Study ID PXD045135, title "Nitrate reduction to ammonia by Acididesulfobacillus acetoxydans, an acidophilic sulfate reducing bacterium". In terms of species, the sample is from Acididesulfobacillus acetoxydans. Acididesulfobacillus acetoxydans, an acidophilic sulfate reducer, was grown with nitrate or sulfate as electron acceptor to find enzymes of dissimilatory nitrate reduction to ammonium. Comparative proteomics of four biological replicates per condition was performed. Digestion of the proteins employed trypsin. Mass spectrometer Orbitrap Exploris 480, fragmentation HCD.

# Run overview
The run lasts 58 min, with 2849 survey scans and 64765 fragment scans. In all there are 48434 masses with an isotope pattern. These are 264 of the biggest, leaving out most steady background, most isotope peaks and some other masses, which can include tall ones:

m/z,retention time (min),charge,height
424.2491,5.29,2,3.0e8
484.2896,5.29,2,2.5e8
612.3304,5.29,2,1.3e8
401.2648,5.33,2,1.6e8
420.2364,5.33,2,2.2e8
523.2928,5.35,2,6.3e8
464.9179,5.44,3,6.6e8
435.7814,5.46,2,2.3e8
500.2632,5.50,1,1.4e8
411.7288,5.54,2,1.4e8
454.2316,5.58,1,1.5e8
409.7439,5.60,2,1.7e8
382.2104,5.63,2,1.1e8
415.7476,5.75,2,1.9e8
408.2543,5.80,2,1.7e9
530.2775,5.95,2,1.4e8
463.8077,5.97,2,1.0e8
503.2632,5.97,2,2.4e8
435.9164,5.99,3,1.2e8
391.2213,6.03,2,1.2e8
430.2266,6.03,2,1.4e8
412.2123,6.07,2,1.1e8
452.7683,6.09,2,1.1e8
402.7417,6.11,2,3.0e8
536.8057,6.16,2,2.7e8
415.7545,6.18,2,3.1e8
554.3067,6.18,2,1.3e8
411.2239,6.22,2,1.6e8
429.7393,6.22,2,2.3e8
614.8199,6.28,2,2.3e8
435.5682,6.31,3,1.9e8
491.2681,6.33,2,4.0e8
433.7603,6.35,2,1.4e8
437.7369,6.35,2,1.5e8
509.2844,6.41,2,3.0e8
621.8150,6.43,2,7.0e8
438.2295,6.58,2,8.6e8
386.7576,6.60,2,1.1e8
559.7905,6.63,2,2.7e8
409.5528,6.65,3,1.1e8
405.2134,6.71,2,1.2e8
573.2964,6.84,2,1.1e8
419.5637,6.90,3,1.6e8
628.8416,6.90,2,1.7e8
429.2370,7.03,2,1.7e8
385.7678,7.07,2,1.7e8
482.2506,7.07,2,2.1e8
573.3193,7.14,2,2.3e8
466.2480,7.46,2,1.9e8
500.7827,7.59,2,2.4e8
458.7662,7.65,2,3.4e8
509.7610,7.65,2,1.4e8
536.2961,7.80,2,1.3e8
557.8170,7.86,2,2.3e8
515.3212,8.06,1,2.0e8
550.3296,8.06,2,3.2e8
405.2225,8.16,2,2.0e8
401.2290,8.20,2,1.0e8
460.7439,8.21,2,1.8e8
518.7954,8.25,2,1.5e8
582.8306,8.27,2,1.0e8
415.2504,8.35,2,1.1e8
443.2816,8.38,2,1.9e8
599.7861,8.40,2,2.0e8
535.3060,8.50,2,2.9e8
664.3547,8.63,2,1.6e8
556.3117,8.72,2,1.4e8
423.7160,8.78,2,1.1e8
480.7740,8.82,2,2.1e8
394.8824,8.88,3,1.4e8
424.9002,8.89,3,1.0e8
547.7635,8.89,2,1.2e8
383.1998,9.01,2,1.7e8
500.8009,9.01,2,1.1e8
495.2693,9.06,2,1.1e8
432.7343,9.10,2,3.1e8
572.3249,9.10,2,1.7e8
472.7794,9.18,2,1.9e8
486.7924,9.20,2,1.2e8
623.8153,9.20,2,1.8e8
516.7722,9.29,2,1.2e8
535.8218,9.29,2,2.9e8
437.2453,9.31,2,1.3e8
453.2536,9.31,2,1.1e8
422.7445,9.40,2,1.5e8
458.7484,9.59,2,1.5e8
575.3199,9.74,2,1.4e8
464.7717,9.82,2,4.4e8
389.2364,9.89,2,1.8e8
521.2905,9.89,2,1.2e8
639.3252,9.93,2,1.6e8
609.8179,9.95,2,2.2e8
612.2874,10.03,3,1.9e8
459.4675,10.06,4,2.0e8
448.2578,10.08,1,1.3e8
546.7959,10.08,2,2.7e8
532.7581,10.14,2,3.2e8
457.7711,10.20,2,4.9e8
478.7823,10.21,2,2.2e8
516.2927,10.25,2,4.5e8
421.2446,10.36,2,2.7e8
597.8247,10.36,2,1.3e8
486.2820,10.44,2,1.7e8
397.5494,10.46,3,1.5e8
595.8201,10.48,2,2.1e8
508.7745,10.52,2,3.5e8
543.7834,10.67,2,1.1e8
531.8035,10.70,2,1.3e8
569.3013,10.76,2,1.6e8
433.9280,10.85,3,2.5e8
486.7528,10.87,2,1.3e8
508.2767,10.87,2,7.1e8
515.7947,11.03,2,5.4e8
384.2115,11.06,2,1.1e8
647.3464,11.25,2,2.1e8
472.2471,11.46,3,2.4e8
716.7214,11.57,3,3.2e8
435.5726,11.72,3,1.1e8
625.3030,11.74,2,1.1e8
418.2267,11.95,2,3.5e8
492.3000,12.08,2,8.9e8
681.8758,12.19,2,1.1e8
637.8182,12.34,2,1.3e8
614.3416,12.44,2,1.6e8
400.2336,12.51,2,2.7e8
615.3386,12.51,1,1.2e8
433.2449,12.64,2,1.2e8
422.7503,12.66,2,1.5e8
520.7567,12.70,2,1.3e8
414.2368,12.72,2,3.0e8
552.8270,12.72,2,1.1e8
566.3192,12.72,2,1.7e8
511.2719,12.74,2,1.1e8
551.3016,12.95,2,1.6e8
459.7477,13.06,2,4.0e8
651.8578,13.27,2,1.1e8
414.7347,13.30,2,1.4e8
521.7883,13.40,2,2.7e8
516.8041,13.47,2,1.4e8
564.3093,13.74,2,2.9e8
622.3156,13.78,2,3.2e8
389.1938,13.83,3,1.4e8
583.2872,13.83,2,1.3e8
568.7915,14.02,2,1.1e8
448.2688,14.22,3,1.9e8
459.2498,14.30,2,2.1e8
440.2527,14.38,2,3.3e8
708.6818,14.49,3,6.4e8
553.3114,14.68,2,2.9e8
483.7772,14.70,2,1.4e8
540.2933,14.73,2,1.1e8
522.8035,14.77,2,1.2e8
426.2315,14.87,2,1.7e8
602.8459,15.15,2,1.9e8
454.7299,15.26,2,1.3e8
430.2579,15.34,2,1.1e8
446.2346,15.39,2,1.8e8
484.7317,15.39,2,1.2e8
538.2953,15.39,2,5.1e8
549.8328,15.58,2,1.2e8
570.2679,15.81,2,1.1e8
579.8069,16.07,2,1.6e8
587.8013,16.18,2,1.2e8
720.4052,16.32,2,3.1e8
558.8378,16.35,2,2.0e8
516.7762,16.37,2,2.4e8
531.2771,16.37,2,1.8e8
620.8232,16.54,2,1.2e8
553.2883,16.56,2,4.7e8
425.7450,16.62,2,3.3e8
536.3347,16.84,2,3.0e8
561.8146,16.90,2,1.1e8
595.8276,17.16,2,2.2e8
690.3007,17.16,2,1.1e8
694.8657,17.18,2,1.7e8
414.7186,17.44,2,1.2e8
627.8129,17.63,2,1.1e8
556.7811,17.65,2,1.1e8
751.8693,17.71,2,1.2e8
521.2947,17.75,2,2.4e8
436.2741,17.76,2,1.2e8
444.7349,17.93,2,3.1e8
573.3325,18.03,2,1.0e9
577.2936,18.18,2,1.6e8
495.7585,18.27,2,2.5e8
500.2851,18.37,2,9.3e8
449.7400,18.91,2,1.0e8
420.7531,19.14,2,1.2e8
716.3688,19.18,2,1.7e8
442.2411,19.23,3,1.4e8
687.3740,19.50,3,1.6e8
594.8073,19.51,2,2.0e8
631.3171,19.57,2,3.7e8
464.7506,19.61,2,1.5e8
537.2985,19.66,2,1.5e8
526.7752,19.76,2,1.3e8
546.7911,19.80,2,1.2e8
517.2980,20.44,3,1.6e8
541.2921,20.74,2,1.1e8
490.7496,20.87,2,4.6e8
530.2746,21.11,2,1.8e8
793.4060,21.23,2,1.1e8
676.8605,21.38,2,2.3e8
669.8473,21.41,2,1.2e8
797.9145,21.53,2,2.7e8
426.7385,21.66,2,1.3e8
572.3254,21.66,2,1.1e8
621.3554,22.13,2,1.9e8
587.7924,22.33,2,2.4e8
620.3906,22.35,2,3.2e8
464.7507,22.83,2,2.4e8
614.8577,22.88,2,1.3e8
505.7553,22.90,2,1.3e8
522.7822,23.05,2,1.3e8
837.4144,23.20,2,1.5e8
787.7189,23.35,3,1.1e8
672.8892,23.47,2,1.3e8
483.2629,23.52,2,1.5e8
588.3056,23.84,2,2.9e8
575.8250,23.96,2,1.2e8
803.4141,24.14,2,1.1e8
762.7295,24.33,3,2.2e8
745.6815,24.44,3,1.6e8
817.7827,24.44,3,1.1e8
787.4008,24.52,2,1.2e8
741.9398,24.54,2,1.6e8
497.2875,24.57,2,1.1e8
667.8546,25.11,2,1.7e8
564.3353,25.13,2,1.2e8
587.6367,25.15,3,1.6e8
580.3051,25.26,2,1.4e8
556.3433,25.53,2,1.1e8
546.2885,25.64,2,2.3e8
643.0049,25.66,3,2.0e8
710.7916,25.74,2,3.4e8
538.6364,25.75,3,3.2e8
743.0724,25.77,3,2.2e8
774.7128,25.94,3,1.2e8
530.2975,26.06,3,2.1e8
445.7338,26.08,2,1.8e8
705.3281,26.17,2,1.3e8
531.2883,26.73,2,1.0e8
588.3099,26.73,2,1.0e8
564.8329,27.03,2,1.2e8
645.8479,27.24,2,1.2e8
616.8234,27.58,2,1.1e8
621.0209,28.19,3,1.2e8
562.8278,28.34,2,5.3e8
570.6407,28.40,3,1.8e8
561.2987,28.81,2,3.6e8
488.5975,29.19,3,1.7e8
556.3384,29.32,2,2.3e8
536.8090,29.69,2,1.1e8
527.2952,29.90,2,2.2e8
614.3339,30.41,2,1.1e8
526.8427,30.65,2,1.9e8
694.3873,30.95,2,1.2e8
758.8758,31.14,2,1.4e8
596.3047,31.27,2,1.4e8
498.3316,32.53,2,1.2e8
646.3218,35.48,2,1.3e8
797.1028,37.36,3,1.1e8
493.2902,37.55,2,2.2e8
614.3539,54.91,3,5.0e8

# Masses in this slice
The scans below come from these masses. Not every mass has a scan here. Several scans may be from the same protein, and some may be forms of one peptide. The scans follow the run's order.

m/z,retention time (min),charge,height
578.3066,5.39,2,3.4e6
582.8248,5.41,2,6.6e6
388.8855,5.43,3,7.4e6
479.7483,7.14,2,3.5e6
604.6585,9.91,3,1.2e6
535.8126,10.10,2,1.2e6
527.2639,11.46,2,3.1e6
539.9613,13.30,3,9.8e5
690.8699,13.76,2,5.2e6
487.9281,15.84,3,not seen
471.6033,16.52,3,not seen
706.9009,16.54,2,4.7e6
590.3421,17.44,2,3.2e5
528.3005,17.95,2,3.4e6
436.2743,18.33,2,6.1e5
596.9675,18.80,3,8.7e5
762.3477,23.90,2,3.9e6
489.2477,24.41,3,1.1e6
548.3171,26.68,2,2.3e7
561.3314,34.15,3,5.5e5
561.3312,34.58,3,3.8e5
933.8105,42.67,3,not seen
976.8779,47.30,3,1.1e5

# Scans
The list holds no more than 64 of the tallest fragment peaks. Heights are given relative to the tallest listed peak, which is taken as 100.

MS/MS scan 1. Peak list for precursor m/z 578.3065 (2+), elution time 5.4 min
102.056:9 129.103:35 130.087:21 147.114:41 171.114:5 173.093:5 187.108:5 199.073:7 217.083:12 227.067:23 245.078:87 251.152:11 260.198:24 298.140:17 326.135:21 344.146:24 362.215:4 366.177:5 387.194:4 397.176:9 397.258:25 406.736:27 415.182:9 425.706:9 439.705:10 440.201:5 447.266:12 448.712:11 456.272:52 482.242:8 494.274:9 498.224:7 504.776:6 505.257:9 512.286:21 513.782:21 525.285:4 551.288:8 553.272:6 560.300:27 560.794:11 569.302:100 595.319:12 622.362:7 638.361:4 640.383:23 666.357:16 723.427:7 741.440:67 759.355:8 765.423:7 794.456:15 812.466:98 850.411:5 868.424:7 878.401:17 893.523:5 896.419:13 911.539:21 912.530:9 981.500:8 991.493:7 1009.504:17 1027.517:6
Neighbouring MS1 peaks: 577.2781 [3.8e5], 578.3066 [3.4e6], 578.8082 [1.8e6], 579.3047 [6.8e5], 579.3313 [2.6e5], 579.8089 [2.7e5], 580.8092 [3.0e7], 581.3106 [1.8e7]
Fragment ions: 147.114 [y1 +K] | 260.198 [y2 +L] | 397.258 [y3 +H] | 512.286 [y4 +D] | 640.383 [y5 +K] | 741.440 [y6 +T] | 812.466 [y7 +A] | 406.736 [y7++] | 911.539 [y8 +V] | 456.272 [y8++] | 513.782 [y9++ +D] | 245.078 [b2 +ED] | 344.146 [b3 +V] | 415.182 [b4 +A] | 759.355 [b7 +TKD] | 896.419 [b8 +H] | 448.712 [b8++] | 1009.504 [b9 +L] | 505.257 [b9++] | 129.103 [y1-H2O] | 130.087 [y1-NH3] | 494.274 [y4-H2O] | 622.362 [y5-H2O] | 723.427 [y6-H2O] | 362.215 [y6-H2O++] | 794.456 [y7-H2O] | 893.523 [y8-H2O] | 447.266 [y8-H2O++] | 504.776 [y9-H2O++] | 227.067 [b2-H2O] | 326.135 [b3-H2O] | 397.176 [b4-H2O] | 498.224 [b5-H2O] | 878.401 [b8-H2O] | 439.705 [b8-H2O++] | 440.201 [b8-NH3++] | 991.493 [b9-H2O] | 102.056 [a1] | 217.083 [a2] | 868.424 [a8] | 981.500 [a9] | 569.302 [p-H2O++] | 171.114 [internal-VA] | 173.093 [internal-AT] | 251.152 [internal-HL] | 366.177 [internal-DHL] | 482.242 [internal-TKDH]
Sequence: EDVATKDHLK
P(correct): 99%

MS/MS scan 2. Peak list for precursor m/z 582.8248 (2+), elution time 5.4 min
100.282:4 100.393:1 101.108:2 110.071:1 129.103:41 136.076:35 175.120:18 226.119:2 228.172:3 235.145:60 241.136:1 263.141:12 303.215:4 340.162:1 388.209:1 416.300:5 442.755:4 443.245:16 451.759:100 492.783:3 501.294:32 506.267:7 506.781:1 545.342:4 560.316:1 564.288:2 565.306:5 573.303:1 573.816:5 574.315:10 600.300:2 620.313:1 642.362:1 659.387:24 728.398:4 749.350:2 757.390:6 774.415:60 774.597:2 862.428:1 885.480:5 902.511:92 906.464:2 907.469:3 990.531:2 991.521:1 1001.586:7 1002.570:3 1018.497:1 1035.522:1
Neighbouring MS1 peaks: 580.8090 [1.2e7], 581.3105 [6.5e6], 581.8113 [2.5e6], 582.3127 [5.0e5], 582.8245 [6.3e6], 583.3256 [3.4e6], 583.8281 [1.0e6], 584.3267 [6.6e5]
Fragment ions: 175.120 [y1 +R] | 303.215 [y2 +K] | 416.300 [y3 +L] | 545.342 [y4 +E] | 659.387 [y5 +N] | 774.415 [y6 +D] | 902.511 [y7 +K] | 451.759 [y7++] | 1001.586 [y8 +V] | 501.294 [y8++] | 263.141 [b2 +YV] | 506.267 [b4 +KD] | 620.313 [b5 +N] | 749.350 [b6 +E] | 862.428 [b7 +L] | 990.531 [b8 +K] | 642.362 [y5-NH3] | 757.390 [y6-NH3] | 885.480 [y7-NH3] | 442.755 [y7-H2O++] | 443.245 [y7-NH3++] | 492.783 [y8-NH3++] | 235.145 [a2] | 573.816 [p-H2O++] | 574.315 [p-NH3++] | 228.172 [internal-VK] | 101.108 [imm. K] | 136.076 [imm. Y]
Sequence: YVKDNELKR
P(correct): 99%

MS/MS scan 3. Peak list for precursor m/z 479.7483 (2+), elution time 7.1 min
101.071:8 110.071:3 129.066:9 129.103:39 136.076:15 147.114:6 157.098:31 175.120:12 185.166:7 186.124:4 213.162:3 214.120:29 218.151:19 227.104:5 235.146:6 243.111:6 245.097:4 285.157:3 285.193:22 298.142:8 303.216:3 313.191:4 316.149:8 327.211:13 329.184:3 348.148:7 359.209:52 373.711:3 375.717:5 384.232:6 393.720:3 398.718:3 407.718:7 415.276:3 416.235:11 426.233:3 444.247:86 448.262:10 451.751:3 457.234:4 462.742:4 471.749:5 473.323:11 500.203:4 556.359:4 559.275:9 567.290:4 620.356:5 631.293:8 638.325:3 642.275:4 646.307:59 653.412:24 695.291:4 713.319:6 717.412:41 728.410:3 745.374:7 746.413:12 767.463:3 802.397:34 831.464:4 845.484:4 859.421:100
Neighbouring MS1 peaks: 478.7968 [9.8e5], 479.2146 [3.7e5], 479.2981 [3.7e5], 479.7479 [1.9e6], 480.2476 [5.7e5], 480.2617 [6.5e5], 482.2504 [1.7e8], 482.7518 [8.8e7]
Fragment ions: 147.114 [y1 +K] | 218.151 [y2 +A] | 444.247 [y4 +PE] | 559.275 [y5 +D] | 646.307 [y6 +S] | 745.374 [y7 +V] | 802.397 [y8 +G] | 859.421 [y9 +G] | 157.098 [b2 +VG] | 214.120 [b3 +G] | 313.191 [b4 +V] | 329.184 [y3-H2O] | 426.233 [y4-H2O] | 129.103 [a2] | 186.124 [a3] | 285.193 [a4] | 227.104 [internal-PE] | 298.142 [internal-PEA]
Sequence: VGGVSDPEAK
P(correct): 99%

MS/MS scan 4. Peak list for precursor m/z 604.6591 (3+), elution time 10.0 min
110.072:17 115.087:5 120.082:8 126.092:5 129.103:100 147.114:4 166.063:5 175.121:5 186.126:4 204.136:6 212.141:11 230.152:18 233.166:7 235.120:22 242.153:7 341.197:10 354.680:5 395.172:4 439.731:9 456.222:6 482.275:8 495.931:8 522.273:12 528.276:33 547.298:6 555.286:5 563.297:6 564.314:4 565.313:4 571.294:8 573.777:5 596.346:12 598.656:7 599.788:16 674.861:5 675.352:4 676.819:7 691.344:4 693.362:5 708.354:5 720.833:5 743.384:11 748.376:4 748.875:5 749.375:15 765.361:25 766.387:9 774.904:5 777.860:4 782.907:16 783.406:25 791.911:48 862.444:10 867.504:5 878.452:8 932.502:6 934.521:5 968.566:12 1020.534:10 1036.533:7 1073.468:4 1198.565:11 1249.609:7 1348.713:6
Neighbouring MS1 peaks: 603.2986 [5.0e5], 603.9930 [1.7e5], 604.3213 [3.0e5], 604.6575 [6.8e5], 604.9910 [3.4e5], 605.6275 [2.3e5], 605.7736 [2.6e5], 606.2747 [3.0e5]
Fragment ions: no assignments
Sequence: unknown

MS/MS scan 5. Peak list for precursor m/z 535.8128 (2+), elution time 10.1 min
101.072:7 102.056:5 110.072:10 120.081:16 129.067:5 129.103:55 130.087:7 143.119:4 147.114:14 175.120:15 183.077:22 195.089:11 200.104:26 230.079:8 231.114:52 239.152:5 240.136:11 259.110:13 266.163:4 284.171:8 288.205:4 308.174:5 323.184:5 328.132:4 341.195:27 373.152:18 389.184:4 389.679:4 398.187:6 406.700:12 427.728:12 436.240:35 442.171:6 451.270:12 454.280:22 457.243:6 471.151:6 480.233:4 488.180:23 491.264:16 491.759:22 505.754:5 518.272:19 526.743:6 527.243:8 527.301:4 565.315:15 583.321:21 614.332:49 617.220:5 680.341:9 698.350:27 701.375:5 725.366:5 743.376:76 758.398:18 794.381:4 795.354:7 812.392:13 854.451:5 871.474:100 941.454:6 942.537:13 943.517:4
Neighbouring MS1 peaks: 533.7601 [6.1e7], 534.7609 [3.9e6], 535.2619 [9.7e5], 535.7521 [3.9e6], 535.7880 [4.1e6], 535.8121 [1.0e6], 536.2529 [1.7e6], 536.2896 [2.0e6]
Fragment ions: 175.120 [y1 +R] | 288.205 [y2 +I] | 701.375 [y5 +HEF] | 758.398 [y6 +G] | 871.474 [y7 +I] | 436.240 [y7++] | 854.451 [y7-NH3] | 427.728 [y7-NH3++] | 527.301 [p-NH3++] | 308.174 [internal-IGH] | 102.056 [imm. E] | 110.072 [imm. H] | 120.081 [imm. F]
Sequence: KAIGHEFIR
P(correct): 99%
Likely interfering peptide: AQKEYYLR, 2+, precursor 535.79. Ions: 200.104 [b2] | 451.270 [y3] | 457.243 [b4] | 614.332 [y4] | 743.376 [y5]

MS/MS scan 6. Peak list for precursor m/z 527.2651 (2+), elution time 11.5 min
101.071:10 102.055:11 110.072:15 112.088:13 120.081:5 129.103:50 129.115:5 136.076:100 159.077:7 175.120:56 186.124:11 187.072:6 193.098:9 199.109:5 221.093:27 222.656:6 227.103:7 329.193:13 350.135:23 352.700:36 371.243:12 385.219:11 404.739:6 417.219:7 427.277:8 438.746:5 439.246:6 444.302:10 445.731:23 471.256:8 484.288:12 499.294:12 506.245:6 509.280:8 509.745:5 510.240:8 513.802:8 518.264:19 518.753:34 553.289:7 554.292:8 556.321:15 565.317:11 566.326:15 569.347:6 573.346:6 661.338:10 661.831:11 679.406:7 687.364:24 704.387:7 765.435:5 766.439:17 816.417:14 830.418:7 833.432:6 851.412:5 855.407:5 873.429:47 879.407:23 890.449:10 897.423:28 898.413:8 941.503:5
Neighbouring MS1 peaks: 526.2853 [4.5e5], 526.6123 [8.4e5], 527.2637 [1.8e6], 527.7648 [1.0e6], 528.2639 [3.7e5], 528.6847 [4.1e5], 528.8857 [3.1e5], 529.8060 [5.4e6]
Fragment ions: 175.120 [y1 +R] | 444.302 [y3 +LR] | 573.346 [y4 +E] | 704.387 [y5 +M] | 352.700 [y5++] | 833.432 [y6 +E] | 417.219 [y6++] | 890.449 [y7 +G] | 445.731 [y7++] | 221.093 [b2 +YG] | 350.135 [b3 +E] | 879.407 [b7] | 427.277 [y3-NH3] | 556.321 [y4-NH3] | 687.364 [y5-NH3] | 816.417 [y6-NH3] | 873.429 [y7-NH3] | 193.098 [a2] | 851.412 [a7] | 518.264 [p-H2O++] | 518.753 [p-NH3++] | 159.077 [internal-GE-CO] | 187.072 [internal-GE] | 102.055 [imm. E] | 112.088 [imm. R-NH3] | 129.115 [imm. R] | 136.076 [imm. Y]
Sequence: YGEMELRR
P(correct): 99%

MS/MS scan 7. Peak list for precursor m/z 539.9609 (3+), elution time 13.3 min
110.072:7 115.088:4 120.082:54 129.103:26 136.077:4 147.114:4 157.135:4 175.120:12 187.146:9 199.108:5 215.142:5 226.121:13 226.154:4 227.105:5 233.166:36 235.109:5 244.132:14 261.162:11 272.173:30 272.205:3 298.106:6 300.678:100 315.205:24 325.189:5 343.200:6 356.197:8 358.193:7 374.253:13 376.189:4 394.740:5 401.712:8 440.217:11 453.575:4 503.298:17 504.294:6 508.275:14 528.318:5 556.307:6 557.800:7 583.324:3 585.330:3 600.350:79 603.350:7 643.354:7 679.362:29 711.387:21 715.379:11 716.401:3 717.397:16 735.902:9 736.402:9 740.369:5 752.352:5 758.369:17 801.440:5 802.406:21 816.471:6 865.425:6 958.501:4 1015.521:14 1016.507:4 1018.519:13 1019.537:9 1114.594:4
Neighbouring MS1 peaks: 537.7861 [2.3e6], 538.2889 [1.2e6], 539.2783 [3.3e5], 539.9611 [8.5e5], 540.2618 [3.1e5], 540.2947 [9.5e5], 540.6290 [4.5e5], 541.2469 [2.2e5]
Fragment ions: 175.120 [y1 +R] | 374.253 [y3 +AK] | 503.298 [y4 +E] | 600.350 [y5 +P] | 300.678 [y5++] | 715.379 [y6 +D] | 358.193 [y6++] | 802.406 [y7 +S] | 401.712 [y7++] | 958.501 [y9 +GV] | 1015.521 [y10 +G] | 1114.594 [y11 +V] | 557.800 [y11++] | 679.362 [y13++ +DK] | 735.902 [y14++ +L] | 261.162 [b2 +FL] | 376.189 [b3 +D] | 603.350 [b5 +KV] | 717.397 [b7 +GG] | 816.471 [b8 +V] | 1018.519 [b10 +SD] | 583.324 [y5-NH3] | 244.132 [b4-NH3++] | 643.354 [b6-NH3] | 233.166 [a2] | 199.108 [internal-PE-CO] | 227.105 [internal-PE] | 343.200 [internal-DKV] | 120.082 [imm. F] | 736.402 [y14++ isotope]
Sequence: FLDKVGGVSDPEAKR
P(correct): 99%

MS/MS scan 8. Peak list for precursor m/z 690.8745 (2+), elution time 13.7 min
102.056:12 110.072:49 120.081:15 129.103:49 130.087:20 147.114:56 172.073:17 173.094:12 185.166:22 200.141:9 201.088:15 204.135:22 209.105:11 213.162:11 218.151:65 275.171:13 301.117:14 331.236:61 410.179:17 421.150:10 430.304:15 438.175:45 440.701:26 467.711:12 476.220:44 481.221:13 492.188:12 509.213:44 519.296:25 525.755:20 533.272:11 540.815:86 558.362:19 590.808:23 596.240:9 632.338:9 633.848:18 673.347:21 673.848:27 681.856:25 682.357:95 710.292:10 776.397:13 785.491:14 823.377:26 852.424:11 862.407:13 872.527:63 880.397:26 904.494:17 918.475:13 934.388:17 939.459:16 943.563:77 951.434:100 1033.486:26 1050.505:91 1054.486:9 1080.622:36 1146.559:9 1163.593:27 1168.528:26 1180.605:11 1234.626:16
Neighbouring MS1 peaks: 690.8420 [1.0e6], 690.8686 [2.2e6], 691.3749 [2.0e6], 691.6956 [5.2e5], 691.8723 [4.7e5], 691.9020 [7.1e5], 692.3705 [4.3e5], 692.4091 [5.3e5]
Fragment ions: 147.114 [y1 +K] | 218.151 [y2 +A] | 331.236 [y3 +L] | 430.304 [y4 +V] | 558.362 [y6 +GA] | 785.491 [y8 +NL] | 872.527 [y9 +S] | 943.563 [y10 +A] | 1080.622 [y11 +H] | 540.815 [y11++] | 633.848 [y13++ +GE] | 172.073 [b2 +NG] | 301.117 [b3 +E] | 438.175 [b4 +H] | 509.213 [b5 +A] | 596.240 [b6 +S] | 710.292 [b7 +N] | 823.377 [b8 +L] | 880.397 [b9 +G] | 440.701 [b9++] | 951.434 [b10 +A] | 476.220 [b10++] | 1050.505 [b11 +V] | 525.755 [b11++] | 1163.593 [b12 +L] | 1234.626 [b13 +A] | 129.103 [y1-H2O] | 130.087 [y1-NH3] | 200.141 [y2-H2O] | 421.150 [b4-NH3] | 492.188 [b5-NH3] | 467.711 [b10-NH3++] | 1033.486 [b11-NH3] | 1146.559 [b12-NH3] | 410.179 [a4] | 481.221 [a5] | 682.357 [p-NH3++] | 185.166 [internal-VL-CO] | 209.105 [internal-HA] | 213.162 [internal-VL] | 102.056 [imm. E] | 110.072 [imm. H]
Sequence: NGEHASNLGAVLAK
P(correct): 90%
Likely interfering peptide: AEFEKEQPFAGK, 2+, precursor 690.85. Ions: 201.088 [b2] | 204.135 [y2] | 275.171 [y3] | 519.296 [y5] | 776.397 [y7] | 904.494 [y8] | 1180.605 [y10]

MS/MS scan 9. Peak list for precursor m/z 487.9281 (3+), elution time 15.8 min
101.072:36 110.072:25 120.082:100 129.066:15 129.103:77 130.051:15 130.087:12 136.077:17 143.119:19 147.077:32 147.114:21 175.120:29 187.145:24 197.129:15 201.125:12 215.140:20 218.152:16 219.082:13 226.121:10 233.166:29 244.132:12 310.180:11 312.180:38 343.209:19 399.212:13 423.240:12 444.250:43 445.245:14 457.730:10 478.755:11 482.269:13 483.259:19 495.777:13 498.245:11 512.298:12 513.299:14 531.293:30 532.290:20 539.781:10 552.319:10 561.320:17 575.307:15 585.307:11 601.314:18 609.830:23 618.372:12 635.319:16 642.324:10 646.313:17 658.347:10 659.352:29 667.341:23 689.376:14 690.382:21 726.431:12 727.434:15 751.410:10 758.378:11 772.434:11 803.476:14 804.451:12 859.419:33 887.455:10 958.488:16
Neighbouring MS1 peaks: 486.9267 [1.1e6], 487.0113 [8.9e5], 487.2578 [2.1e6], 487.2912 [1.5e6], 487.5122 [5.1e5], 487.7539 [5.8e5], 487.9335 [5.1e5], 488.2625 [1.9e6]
Compared with scan 7, the neutral mass is about 156.10 Da lighter. Moved by the same mass: scan 7's y3 to 218.152 (y2 here), y5 to 444.250 (y4 here), y7 to 646.313 (y6 here), y10 to 859.419 (y9 here), y11 to 958.488 (y10 here).
Fragment ions: 147.114 [y1 +K] | 218.152 [y2 +A] | 444.250 [y4 +PE] | 646.313 [y6 +SD] | 859.419 [y9 +GGV] | 958.488 [y10 +V] | 601.314 [y12++ +DK] | 658.347 [b13++] | 129.103 [y1-H2O] | 130.087 [y1-NH3] | 201.125 [y2-NH3] | 244.132 [b4-NH3++] | 233.166 [a2] | 120.082 [imm. F]
Sequence: FLDKVGGVSDPEAK
P(correct): 99%

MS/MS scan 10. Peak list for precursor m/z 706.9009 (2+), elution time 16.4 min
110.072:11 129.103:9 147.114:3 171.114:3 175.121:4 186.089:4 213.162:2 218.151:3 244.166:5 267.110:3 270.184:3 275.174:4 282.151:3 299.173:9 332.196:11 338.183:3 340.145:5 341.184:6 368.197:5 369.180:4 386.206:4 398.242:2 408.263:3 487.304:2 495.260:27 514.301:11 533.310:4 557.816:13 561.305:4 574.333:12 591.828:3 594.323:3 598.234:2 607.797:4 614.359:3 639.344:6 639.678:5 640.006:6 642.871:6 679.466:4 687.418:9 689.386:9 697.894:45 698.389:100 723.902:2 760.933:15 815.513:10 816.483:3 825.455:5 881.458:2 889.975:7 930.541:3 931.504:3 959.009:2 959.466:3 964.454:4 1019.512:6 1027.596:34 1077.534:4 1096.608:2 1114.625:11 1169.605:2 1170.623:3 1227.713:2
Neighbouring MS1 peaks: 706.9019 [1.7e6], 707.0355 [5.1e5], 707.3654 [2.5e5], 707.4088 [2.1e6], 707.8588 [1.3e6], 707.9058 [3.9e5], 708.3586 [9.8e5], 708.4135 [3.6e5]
Fragment ions: 175.121 [y1 +R] | 487.304 [y5] | 574.333 [y6 +S] | 687.418 [y7 +L] | 815.513 [y8 +K] | 408.263 [y8++] | 930.541 [y9 +D] | 1027.596 [y10 +P] | 514.301 [y10++] | 1114.625 [y11 +S] | 557.816 [y11++] | 1227.713 [y12 +L] | 614.359 [y12++] | 642.871 [y13++ +G] | 186.089 [b2 +QG] | 299.173 [b3 +L] | 386.206 [b4 +S] | 1096.608 [b11] | 368.197 [b4-H2O] | 369.180 [b4-NH3] | 697.894 [p-H2O++] | 698.389 [p-NH3++] | 171.114 [internal-GL] | 341.184 [internal-PDK]
Sequence: QGLSPDKLSAVAAR
P(correct): 99%

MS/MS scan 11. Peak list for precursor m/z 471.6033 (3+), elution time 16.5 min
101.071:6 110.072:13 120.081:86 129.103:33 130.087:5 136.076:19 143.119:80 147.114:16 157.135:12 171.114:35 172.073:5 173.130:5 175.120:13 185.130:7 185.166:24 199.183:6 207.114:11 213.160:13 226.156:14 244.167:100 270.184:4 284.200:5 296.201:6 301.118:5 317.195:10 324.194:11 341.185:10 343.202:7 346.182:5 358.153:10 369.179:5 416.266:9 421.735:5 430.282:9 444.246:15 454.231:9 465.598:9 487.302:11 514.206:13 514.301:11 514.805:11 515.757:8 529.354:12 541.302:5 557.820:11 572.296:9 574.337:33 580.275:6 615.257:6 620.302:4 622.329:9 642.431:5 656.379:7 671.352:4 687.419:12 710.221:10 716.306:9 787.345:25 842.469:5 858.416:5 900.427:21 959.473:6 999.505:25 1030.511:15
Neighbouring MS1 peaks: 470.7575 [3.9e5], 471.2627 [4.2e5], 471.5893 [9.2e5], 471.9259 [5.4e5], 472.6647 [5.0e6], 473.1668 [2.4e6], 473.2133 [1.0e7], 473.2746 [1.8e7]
The same neutral mass as scan 10, in a different charge state and at about the same time. The peaks in common include that scan's y1, y5, y6, y7, y10++ and y11++.
Fragment ions: 175.120 [y1 +R] | 317.195 [y3 +AA] | 416.266 [y4 +V] | 487.302 [y5 +A] | 574.337 [y6 +S] | 687.419 [y7 +L] | 514.301 [y10++ +PDK] | 557.820 [y11++ +S] | 369.179 [b4-NH3] | 580.275 [b6-H2O] | 101.071 [a1] | 465.598 [p-H2O+++] | 514.805 [y10++ isotope]
Sequence: QGLSPDKLSAVAAR
P(correct): 90%
Likely interfering peptide: GNELVLAAR, 2+, precursor 471.77. Ions: 172.073 [b2] | 301.118 [b3] | 430.282 [y4] | 529.354 [y5] | 642.431 [y6]

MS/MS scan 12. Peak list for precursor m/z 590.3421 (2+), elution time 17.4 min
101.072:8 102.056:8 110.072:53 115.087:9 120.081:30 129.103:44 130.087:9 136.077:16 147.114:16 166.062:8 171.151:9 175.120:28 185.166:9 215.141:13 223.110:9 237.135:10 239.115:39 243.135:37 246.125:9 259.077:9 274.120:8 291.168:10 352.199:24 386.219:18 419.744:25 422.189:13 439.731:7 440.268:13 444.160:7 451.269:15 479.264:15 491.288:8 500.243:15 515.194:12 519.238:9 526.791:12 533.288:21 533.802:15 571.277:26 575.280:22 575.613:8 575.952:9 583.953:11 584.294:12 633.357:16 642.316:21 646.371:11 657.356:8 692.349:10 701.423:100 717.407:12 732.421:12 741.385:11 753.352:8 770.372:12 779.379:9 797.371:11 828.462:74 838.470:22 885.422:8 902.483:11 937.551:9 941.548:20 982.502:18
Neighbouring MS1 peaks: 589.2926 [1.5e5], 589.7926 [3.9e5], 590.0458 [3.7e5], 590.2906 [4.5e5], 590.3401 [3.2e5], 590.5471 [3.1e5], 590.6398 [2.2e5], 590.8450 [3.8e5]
Fragment ions: 147.114 [y1 +K] | 291.168 [y3 +GS] | 491.288 [y5 +SI] | 701.423 [y7 +PL] | 419.744 [y8++ +H] | 937.551 [y9 +V] | 533.802 [y10++ +E] | 243.135 [b2 +IE] | 479.264 [b4 +VH] | 129.103 [y1-H2O] | 130.087 [y1-NH3] | 215.141 [a2] | 451.269 [a4] | 102.056 [imm. E] | 110.072 [imm. H]
Sequence: IEVHPLSIGSK
P(correct): 99%
Likely interfering peptide: KVKHETSLEFNSADQAAGMHR, 4+, precursor 589.79. Ions: 175.120 [y1] | 500.243 [y4] | 571.277 [y5] | 642.316 [y6] | 770.372 [y7]

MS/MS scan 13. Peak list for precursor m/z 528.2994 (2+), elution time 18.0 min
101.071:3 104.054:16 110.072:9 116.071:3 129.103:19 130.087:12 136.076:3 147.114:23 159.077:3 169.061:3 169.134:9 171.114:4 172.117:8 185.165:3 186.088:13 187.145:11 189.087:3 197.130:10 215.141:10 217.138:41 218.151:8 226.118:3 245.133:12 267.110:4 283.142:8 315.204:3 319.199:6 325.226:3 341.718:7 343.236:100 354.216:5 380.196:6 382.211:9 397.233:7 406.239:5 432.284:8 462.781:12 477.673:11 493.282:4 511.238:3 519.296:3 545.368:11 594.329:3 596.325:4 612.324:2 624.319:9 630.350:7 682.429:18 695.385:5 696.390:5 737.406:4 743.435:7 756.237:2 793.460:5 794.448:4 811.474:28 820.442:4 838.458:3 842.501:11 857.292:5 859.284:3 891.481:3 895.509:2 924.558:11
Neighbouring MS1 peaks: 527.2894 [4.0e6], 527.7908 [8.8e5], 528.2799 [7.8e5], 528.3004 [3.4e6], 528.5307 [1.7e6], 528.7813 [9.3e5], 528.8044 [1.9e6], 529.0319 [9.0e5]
Fragment ions: 147.114 [y1 +K] | 218.151 [y2 +A] | 319.199 [y3 +T] | 432.284 [y4 +L] | 545.368 [y5 +L] | 682.429 [y6 +H] | 341.718 [y6++] | 811.474 [y7 +E] | 406.239 [y7++] | 924.558 [y8 +L] | 462.781 [y8++] | 245.133 [b2 +ML] | 511.238 [b4 +EH] | 624.319 [b5 +L] | 737.406 [b6 +L] | 838.458 [b7 +T] | 129.103 [y1-H2O] | 130.087 [y1-NH3] | 793.460 [y7-H2O] | 794.448 [y7-NH3] | 397.233 [y7-H2O++] | 820.442 [b7-H2O] | 891.481 [b8-H2O] | 217.138 [a2] | 596.325 [a5] | 519.296 [p-H2O++] | 187.145 [internal-LT-CO] | 197.130 [internal-LT-H2O] | 215.141 [internal-LT] | 267.110 [internal-EH] | 380.196 [internal-LEH] | 493.282 [internal-LEHL] | 104.054 [imm. M] | 110.072 [imm. H]
Sequence: MLEHLLTAK
P(correct): 90%

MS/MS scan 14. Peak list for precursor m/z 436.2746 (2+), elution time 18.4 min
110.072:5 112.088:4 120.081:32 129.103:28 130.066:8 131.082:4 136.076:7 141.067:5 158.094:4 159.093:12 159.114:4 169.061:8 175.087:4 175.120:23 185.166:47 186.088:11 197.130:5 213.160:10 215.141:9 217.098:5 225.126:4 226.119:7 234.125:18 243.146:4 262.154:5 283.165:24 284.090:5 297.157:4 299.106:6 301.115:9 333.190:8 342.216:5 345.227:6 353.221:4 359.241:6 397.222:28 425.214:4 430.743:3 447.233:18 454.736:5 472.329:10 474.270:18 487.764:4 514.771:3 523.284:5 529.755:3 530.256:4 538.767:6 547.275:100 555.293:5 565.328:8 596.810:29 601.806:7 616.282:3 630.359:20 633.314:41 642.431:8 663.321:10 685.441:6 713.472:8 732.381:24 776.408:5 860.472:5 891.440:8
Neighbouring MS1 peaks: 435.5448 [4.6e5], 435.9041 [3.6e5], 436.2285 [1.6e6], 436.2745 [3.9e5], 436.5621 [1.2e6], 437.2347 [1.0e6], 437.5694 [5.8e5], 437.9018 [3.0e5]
Fragment ions: 175.120 [y1 +R] | 359.241 [y3 +IA] | 472.329 [y4 +L] | 642.431 [y6 +GL] | 713.472 [y7 +A] | 158.094 [y1-NH3] | 342.216 [y3-NH3] | 141.067 [b2-H2O] | 131.082 [a2] | 112.088 [imm. R-NH3]
Sequence: GTAGLLIAR
P(correct): 90%
Likely interfering peptide: NFANKVWNASR, 3+, precursor 436.23. Ions: 262.154 [y2] | 333.190 [y3] | 447.233 [y4] | 633.314 [y5] | 732.381 [y6] | 860.472 [y7]

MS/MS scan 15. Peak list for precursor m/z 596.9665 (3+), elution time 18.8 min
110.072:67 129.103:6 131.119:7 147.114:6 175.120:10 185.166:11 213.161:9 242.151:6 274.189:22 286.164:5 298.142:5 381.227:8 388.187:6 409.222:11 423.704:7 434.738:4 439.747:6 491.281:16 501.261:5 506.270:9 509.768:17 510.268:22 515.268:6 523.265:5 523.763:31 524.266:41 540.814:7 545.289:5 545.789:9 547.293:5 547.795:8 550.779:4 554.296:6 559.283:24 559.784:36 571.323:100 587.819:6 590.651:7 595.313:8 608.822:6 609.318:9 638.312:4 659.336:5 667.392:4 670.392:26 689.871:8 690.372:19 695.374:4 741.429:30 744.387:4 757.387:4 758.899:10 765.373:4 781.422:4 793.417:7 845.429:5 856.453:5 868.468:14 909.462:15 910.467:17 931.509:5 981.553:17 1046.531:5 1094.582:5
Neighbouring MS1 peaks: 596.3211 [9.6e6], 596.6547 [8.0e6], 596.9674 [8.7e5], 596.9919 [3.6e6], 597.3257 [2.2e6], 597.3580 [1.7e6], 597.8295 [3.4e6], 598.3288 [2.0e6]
Fragment ions: 147.114 [y1 +K] | 744.387 [y6] | 845.429 [y7 +T] | 515.268 [y9++ +AL] | 659.336 [y13++] | 242.151 [b2 +LQ] | 559.283 [b5 +ETS] | 757.387 [b15++] | 129.103 [y1-H2O] | 506.270 [y9-H2O++] | 765.373 [y15-H2O++] | 110.072 [imm. H]
Sequence: LQETSGGSALTHSLMEK
P(correct): 90%
Likely interfering peptide: GTLHWVSAGHAVPAEVR, 3+, precursor 596.32. Ions: 175.120 [y1] | 274.189 [y2] | 409.222 [b4] | 571.323 [y5] | 670.392 [y6] | 741.429 [y7] | 909.462 [b9] | 1046.531 [b10]

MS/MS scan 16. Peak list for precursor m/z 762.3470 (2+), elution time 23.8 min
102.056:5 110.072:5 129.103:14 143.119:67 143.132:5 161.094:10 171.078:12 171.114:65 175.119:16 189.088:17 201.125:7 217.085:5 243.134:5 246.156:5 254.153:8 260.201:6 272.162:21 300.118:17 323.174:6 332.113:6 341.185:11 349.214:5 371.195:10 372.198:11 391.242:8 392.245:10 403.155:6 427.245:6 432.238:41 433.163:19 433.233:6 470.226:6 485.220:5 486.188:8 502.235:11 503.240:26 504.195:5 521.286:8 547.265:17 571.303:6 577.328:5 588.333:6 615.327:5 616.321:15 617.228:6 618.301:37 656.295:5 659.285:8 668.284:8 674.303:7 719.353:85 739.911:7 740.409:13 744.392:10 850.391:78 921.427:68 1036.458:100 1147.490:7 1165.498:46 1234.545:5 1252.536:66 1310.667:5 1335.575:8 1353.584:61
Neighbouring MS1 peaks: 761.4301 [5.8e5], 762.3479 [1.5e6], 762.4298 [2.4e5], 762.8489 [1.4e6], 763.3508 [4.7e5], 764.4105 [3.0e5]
Fragment ions: 175.119 [y1 +R] | 246.156 [y2 +A] | 432.238 [y3 +W] | 547.265 [y4 +D] | 618.301 [y5 +A] | 719.353 [y6 +T] | 850.391 [y7 +M] | 921.427 [y8 +A] | 1036.458 [y9 +D] | 1165.498 [y10 +E] | 1252.536 [y11 +S] | 1353.584 [y12 +T] | 171.114 [b2 +AV] | 272.162 [b3 +T] | 674.303 [b7] | 1147.490 [y10-H2O] | 1335.575 [y12-H2O] | 668.284 [y12-H2O++] | 254.153 [b3-H2O] | 341.185 [b4-H2O] | 470.226 [b5-H2O] | 656.295 [b7-H2O] | 143.119 [a2] | 161.094 [internal-TS-CO] | 171.078 [internal-TS-H2O] | 189.088 [internal-TS] | 201.125 [internal-VT] | 217.085 [internal-SE] | 332.113 [internal-SED] | 102.056 [imm. E]
Sequence: AVTSEDAMTADWAR
P(correct): 99%

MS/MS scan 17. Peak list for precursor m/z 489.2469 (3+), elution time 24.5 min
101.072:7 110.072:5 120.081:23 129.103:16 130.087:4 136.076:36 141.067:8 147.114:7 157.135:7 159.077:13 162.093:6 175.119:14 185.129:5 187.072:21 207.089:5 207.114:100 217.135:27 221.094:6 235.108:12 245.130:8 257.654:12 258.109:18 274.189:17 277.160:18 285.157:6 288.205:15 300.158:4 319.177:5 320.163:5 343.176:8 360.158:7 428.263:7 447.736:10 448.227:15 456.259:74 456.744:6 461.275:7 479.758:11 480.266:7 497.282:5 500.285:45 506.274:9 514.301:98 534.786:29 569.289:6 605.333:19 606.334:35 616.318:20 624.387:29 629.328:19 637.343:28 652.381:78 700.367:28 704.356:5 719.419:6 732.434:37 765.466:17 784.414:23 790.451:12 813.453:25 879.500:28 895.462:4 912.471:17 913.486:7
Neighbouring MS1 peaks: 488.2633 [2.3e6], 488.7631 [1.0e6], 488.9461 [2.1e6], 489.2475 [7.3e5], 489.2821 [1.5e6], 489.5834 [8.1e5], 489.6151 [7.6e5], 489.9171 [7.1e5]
Fragment ions: 175.119 [y1 +R] | 274.189 [y2 +V] | 500.285 [y4 +PE] | 637.343 [y5 +H] | 319.177 [y5++] | 784.414 [y6 +F] | 912.471 [y7 +Q] | 456.744 [y7++] | 506.274 [y8++ +V] | 534.786 [y9++ +G] | 616.318 [y10++ +Y] | 235.108 [b2 +SF] | 447.736 [y7-H2O++] | 448.227 [y7-NH3++] | 207.114 [a2] | 285.157 [internal-GVQ] | 320.163 [internal-YGV] | 101.072 [imm. Q] | 110.072 [imm. H] | 120.081 [imm. F] | 136.076 [imm. Y]
Sequence: SFYGVQFHPEVR
P(correct): 99%
Likely interfering peptide: RGEIPVLADPELR, 3+, precursor 488.95. Ions: 288.205 [y2] | 343.176 [b3] | 456.259 [b4] | 514.301 [y4] | 629.328 [y5] | 652.381 [b6] | 700.367 [y6] | 765.466 [b7] | 813.453 [y7]

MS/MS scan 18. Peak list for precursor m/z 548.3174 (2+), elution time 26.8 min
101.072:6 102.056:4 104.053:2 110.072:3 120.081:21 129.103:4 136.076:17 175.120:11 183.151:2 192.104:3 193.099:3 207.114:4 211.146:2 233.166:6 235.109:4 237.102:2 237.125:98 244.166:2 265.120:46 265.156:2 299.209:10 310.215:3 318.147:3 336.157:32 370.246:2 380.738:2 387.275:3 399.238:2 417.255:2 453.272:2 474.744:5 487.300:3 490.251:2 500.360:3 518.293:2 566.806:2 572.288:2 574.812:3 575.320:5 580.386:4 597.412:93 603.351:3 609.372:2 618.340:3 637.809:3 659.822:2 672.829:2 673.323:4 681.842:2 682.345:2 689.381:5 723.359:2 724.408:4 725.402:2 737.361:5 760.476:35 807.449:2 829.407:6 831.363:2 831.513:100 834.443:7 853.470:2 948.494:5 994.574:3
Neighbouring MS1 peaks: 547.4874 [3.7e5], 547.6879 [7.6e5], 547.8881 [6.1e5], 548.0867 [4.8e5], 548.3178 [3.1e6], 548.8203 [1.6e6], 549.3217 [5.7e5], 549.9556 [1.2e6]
Fragment ions: 175.120 [y1 +R] | 387.275 [y3 +VL] | 500.360 [y4 +I] | 597.412 [y5 +P] | 299.209 [y5++] | 760.476 [y6 +Y] | 380.738 [y6++] | 831.513 [y7 +A] | 994.574 [y8 +Y] | 265.120 [b2 +TY] | 336.157 [b3 +A] | 370.246 [y3-NH3] | 580.386 [y5-NH3] | 318.147 [b3-H2O] | 237.125 [a2] | 183.151 [internal-PI-CO] | 207.114 [internal-YA-CO] | 211.146 [internal-PI] | 235.109 [internal-YA] | 310.215 [internal-PIV] | 136.076 [imm. Y]
Sequence: TYAYPIVLR
P(correct): 99%

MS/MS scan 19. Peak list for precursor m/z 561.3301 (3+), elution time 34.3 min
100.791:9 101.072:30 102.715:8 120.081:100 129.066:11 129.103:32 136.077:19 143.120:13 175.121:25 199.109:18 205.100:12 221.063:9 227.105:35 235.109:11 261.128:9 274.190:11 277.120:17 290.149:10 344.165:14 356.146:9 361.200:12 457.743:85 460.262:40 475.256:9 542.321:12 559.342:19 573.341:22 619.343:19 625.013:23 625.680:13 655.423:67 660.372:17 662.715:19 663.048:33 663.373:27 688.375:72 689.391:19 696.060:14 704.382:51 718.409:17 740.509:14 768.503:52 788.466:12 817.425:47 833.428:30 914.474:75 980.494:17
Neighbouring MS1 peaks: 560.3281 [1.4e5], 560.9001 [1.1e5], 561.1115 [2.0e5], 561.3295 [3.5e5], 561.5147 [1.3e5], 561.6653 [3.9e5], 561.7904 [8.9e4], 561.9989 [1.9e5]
Fragment ions: 175.121 [y1 +R] | 361.200 [y2 +W] | 460.262 [y3 +V] | 559.342 [y4 +V] | 688.375 [y5 +E] | 817.425 [y6 +E] | 914.474 [y7 +P] | 457.743 [y7++] | 655.423 [b7] | 768.503 [b8 +L] | 344.165 [y2-NH3] | 542.321 [y4-NH3] | 740.509 [a8] | 199.109 [internal-PE-CO] | 227.105 [internal-PE] | 356.146 [internal-PEE]
Sequence: KVGLSLGLPEEVVWR
P(correct): 99%

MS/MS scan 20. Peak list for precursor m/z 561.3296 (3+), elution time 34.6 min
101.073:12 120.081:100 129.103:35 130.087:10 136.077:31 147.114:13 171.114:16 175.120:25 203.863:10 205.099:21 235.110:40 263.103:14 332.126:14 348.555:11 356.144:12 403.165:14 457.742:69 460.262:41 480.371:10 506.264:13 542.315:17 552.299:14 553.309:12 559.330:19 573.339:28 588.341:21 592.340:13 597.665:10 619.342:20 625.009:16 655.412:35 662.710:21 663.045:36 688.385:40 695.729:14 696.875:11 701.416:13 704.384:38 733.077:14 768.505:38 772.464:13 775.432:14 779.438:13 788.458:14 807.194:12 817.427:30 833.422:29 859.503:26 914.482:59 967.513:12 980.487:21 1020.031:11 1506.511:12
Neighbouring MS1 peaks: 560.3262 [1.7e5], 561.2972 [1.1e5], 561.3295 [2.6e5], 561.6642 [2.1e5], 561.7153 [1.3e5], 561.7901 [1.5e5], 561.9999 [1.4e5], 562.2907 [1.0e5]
Same precursor as scan 19 and at about the same time. The peaks in common include that scan's b8, y1, y3, y4, y5, y6, y7 and y7++.
Fragment ions: 175.120 [y1 +R] | 460.262 [y3 +VW] | 559.330 [y4 +V] | 688.385 [y5 +E] | 817.427 [y6 +E] | 914.482 [y7 +P] | 457.742 [y7++] | 655.412 [b7] | 768.505 [b8 +L] | 542.315 [y4-NH3] | 553.309 [b11-H2O++]
Sequence: KVGLSLGLPEEVVWR
P(correct): 99%

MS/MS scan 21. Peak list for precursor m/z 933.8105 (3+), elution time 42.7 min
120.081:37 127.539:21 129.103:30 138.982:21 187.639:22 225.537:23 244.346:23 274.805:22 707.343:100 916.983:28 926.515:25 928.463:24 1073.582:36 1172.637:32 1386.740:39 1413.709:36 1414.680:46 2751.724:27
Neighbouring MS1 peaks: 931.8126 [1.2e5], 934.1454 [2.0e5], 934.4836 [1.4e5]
Fragment ions: 707.343 [y12++] | 926.515 [b10] | 1073.582 [b11 +F] | 1172.637 [b12 +V] | 1386.740 [b14 +VD] | 928.463 [y16-H2O++] | 120.081 [imm. F]
Sequence: ALADRAGISAFVVDPPSVDELEDWAR
P(correct): 60%
Next best: none of these [40%]

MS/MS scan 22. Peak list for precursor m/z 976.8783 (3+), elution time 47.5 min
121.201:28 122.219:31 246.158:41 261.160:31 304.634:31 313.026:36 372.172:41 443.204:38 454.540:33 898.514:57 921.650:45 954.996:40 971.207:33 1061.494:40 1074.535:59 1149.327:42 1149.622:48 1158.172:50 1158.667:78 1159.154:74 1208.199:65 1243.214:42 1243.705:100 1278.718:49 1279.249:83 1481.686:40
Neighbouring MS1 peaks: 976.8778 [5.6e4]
Fragment ions: 246.158 [y2 +AR] | 1158.172 [y21++] | 1243.214 [y23++ +AV] | 1278.718 [y24++ +A] | 372.172 [b3 +AYH] | 443.204 [b4 +A] | 1149.622 [y21-NH3++] | 1158.667 [y21++ isotope] | 1243.705 [y23++ isotope]
Sequence: AYHAAVEALVQAIAPWRPELIVGPEAR at M+1
P(correct): 60%
Next best: none of these [40%]

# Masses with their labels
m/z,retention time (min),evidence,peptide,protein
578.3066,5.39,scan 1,EDVATKDHLK,Substrate binding domain of ABC-type glycine betaine transport system (A0A8S0X480)
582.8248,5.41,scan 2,YVKDNELKR,Substrate binding domain of ABC-type glycine betaine transport system (A0A8S0X480)
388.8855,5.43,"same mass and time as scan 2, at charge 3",YVKDNELKR,Substrate binding domain of ABC-type glycine betaine transport system (A0A8S0X480)
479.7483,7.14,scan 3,VGGVSDPEAK,guaA
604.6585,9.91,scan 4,unlabelled,-
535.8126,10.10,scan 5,KAIGHEFIR,guaA
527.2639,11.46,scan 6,YGEMELRR,buk
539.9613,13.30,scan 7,FLDKVGGVSDPEAKR,guaA
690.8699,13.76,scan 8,NGEHASNLGAVLAK,buk
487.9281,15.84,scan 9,FLDKVGGVSDPEAK,guaA
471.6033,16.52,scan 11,QGLSPDKLSAVAAR,buk
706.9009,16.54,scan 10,QGLSPDKLSAVAAR,buk
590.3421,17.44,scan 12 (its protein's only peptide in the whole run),IEVHPLSIGSK,araA (rests on one peptide)
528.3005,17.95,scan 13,MLEHLLTAK,buk
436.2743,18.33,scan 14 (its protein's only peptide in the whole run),GTAGLLIAR,TVP38/TMEM64 family membrane protein (A0A8S0X1L6) (rests on one peptide)
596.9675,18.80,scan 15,LQETSGGSALTHSLMEK,Substrate binding domain of ABC-type glycine betaine transport system (A0A8S0X480)
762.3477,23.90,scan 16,AVTSEDAMTADWAR,guaA
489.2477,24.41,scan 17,SFYGVQFHPEVR,guaA
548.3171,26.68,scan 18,TYAYPIVLR,guaA
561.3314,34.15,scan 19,KVGLSLGLPEEVVWR,guaA
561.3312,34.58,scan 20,KVGLSLGLPEEVVWR,guaA
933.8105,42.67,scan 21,ALADRAGISAFVVDPPSVDELEDWAR (uncertain),"buk, if the peptide is right"
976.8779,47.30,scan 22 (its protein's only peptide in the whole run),AYHAAVEALVQAIAPWRPELIVGPEAR at M+1 (uncertain),"apt, if the peptide is right (rests on one peptide)"

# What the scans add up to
- Scans 1, 2 and 15: 3 peptides of Substrate binding domain of ABC-type glycine betaine transport system (DEACI_1283, A0A8S0X480). These scans cover residues 78-94, 131-139 and 160-169 of its 316 residues.
- Scans 3, 5, 7, 9, 16, 17, 18, 19 and 20: 8 peptides of GMP synthase [glutamine-hydrolyzing] (guaA, A0A8S0VWK5). These scans cover residues 165-176, 285-308, 374-388 and 453-475 of its 513 residues.
- Scans 6, 8, 10, 11 and 13: 4 peptides of Probable butyrate kinase (buk, A0A8S0VXN8). These scans cover residues 60-73, 91-113 and 230-237 of its 351 residues. Scan 21 may belong here too.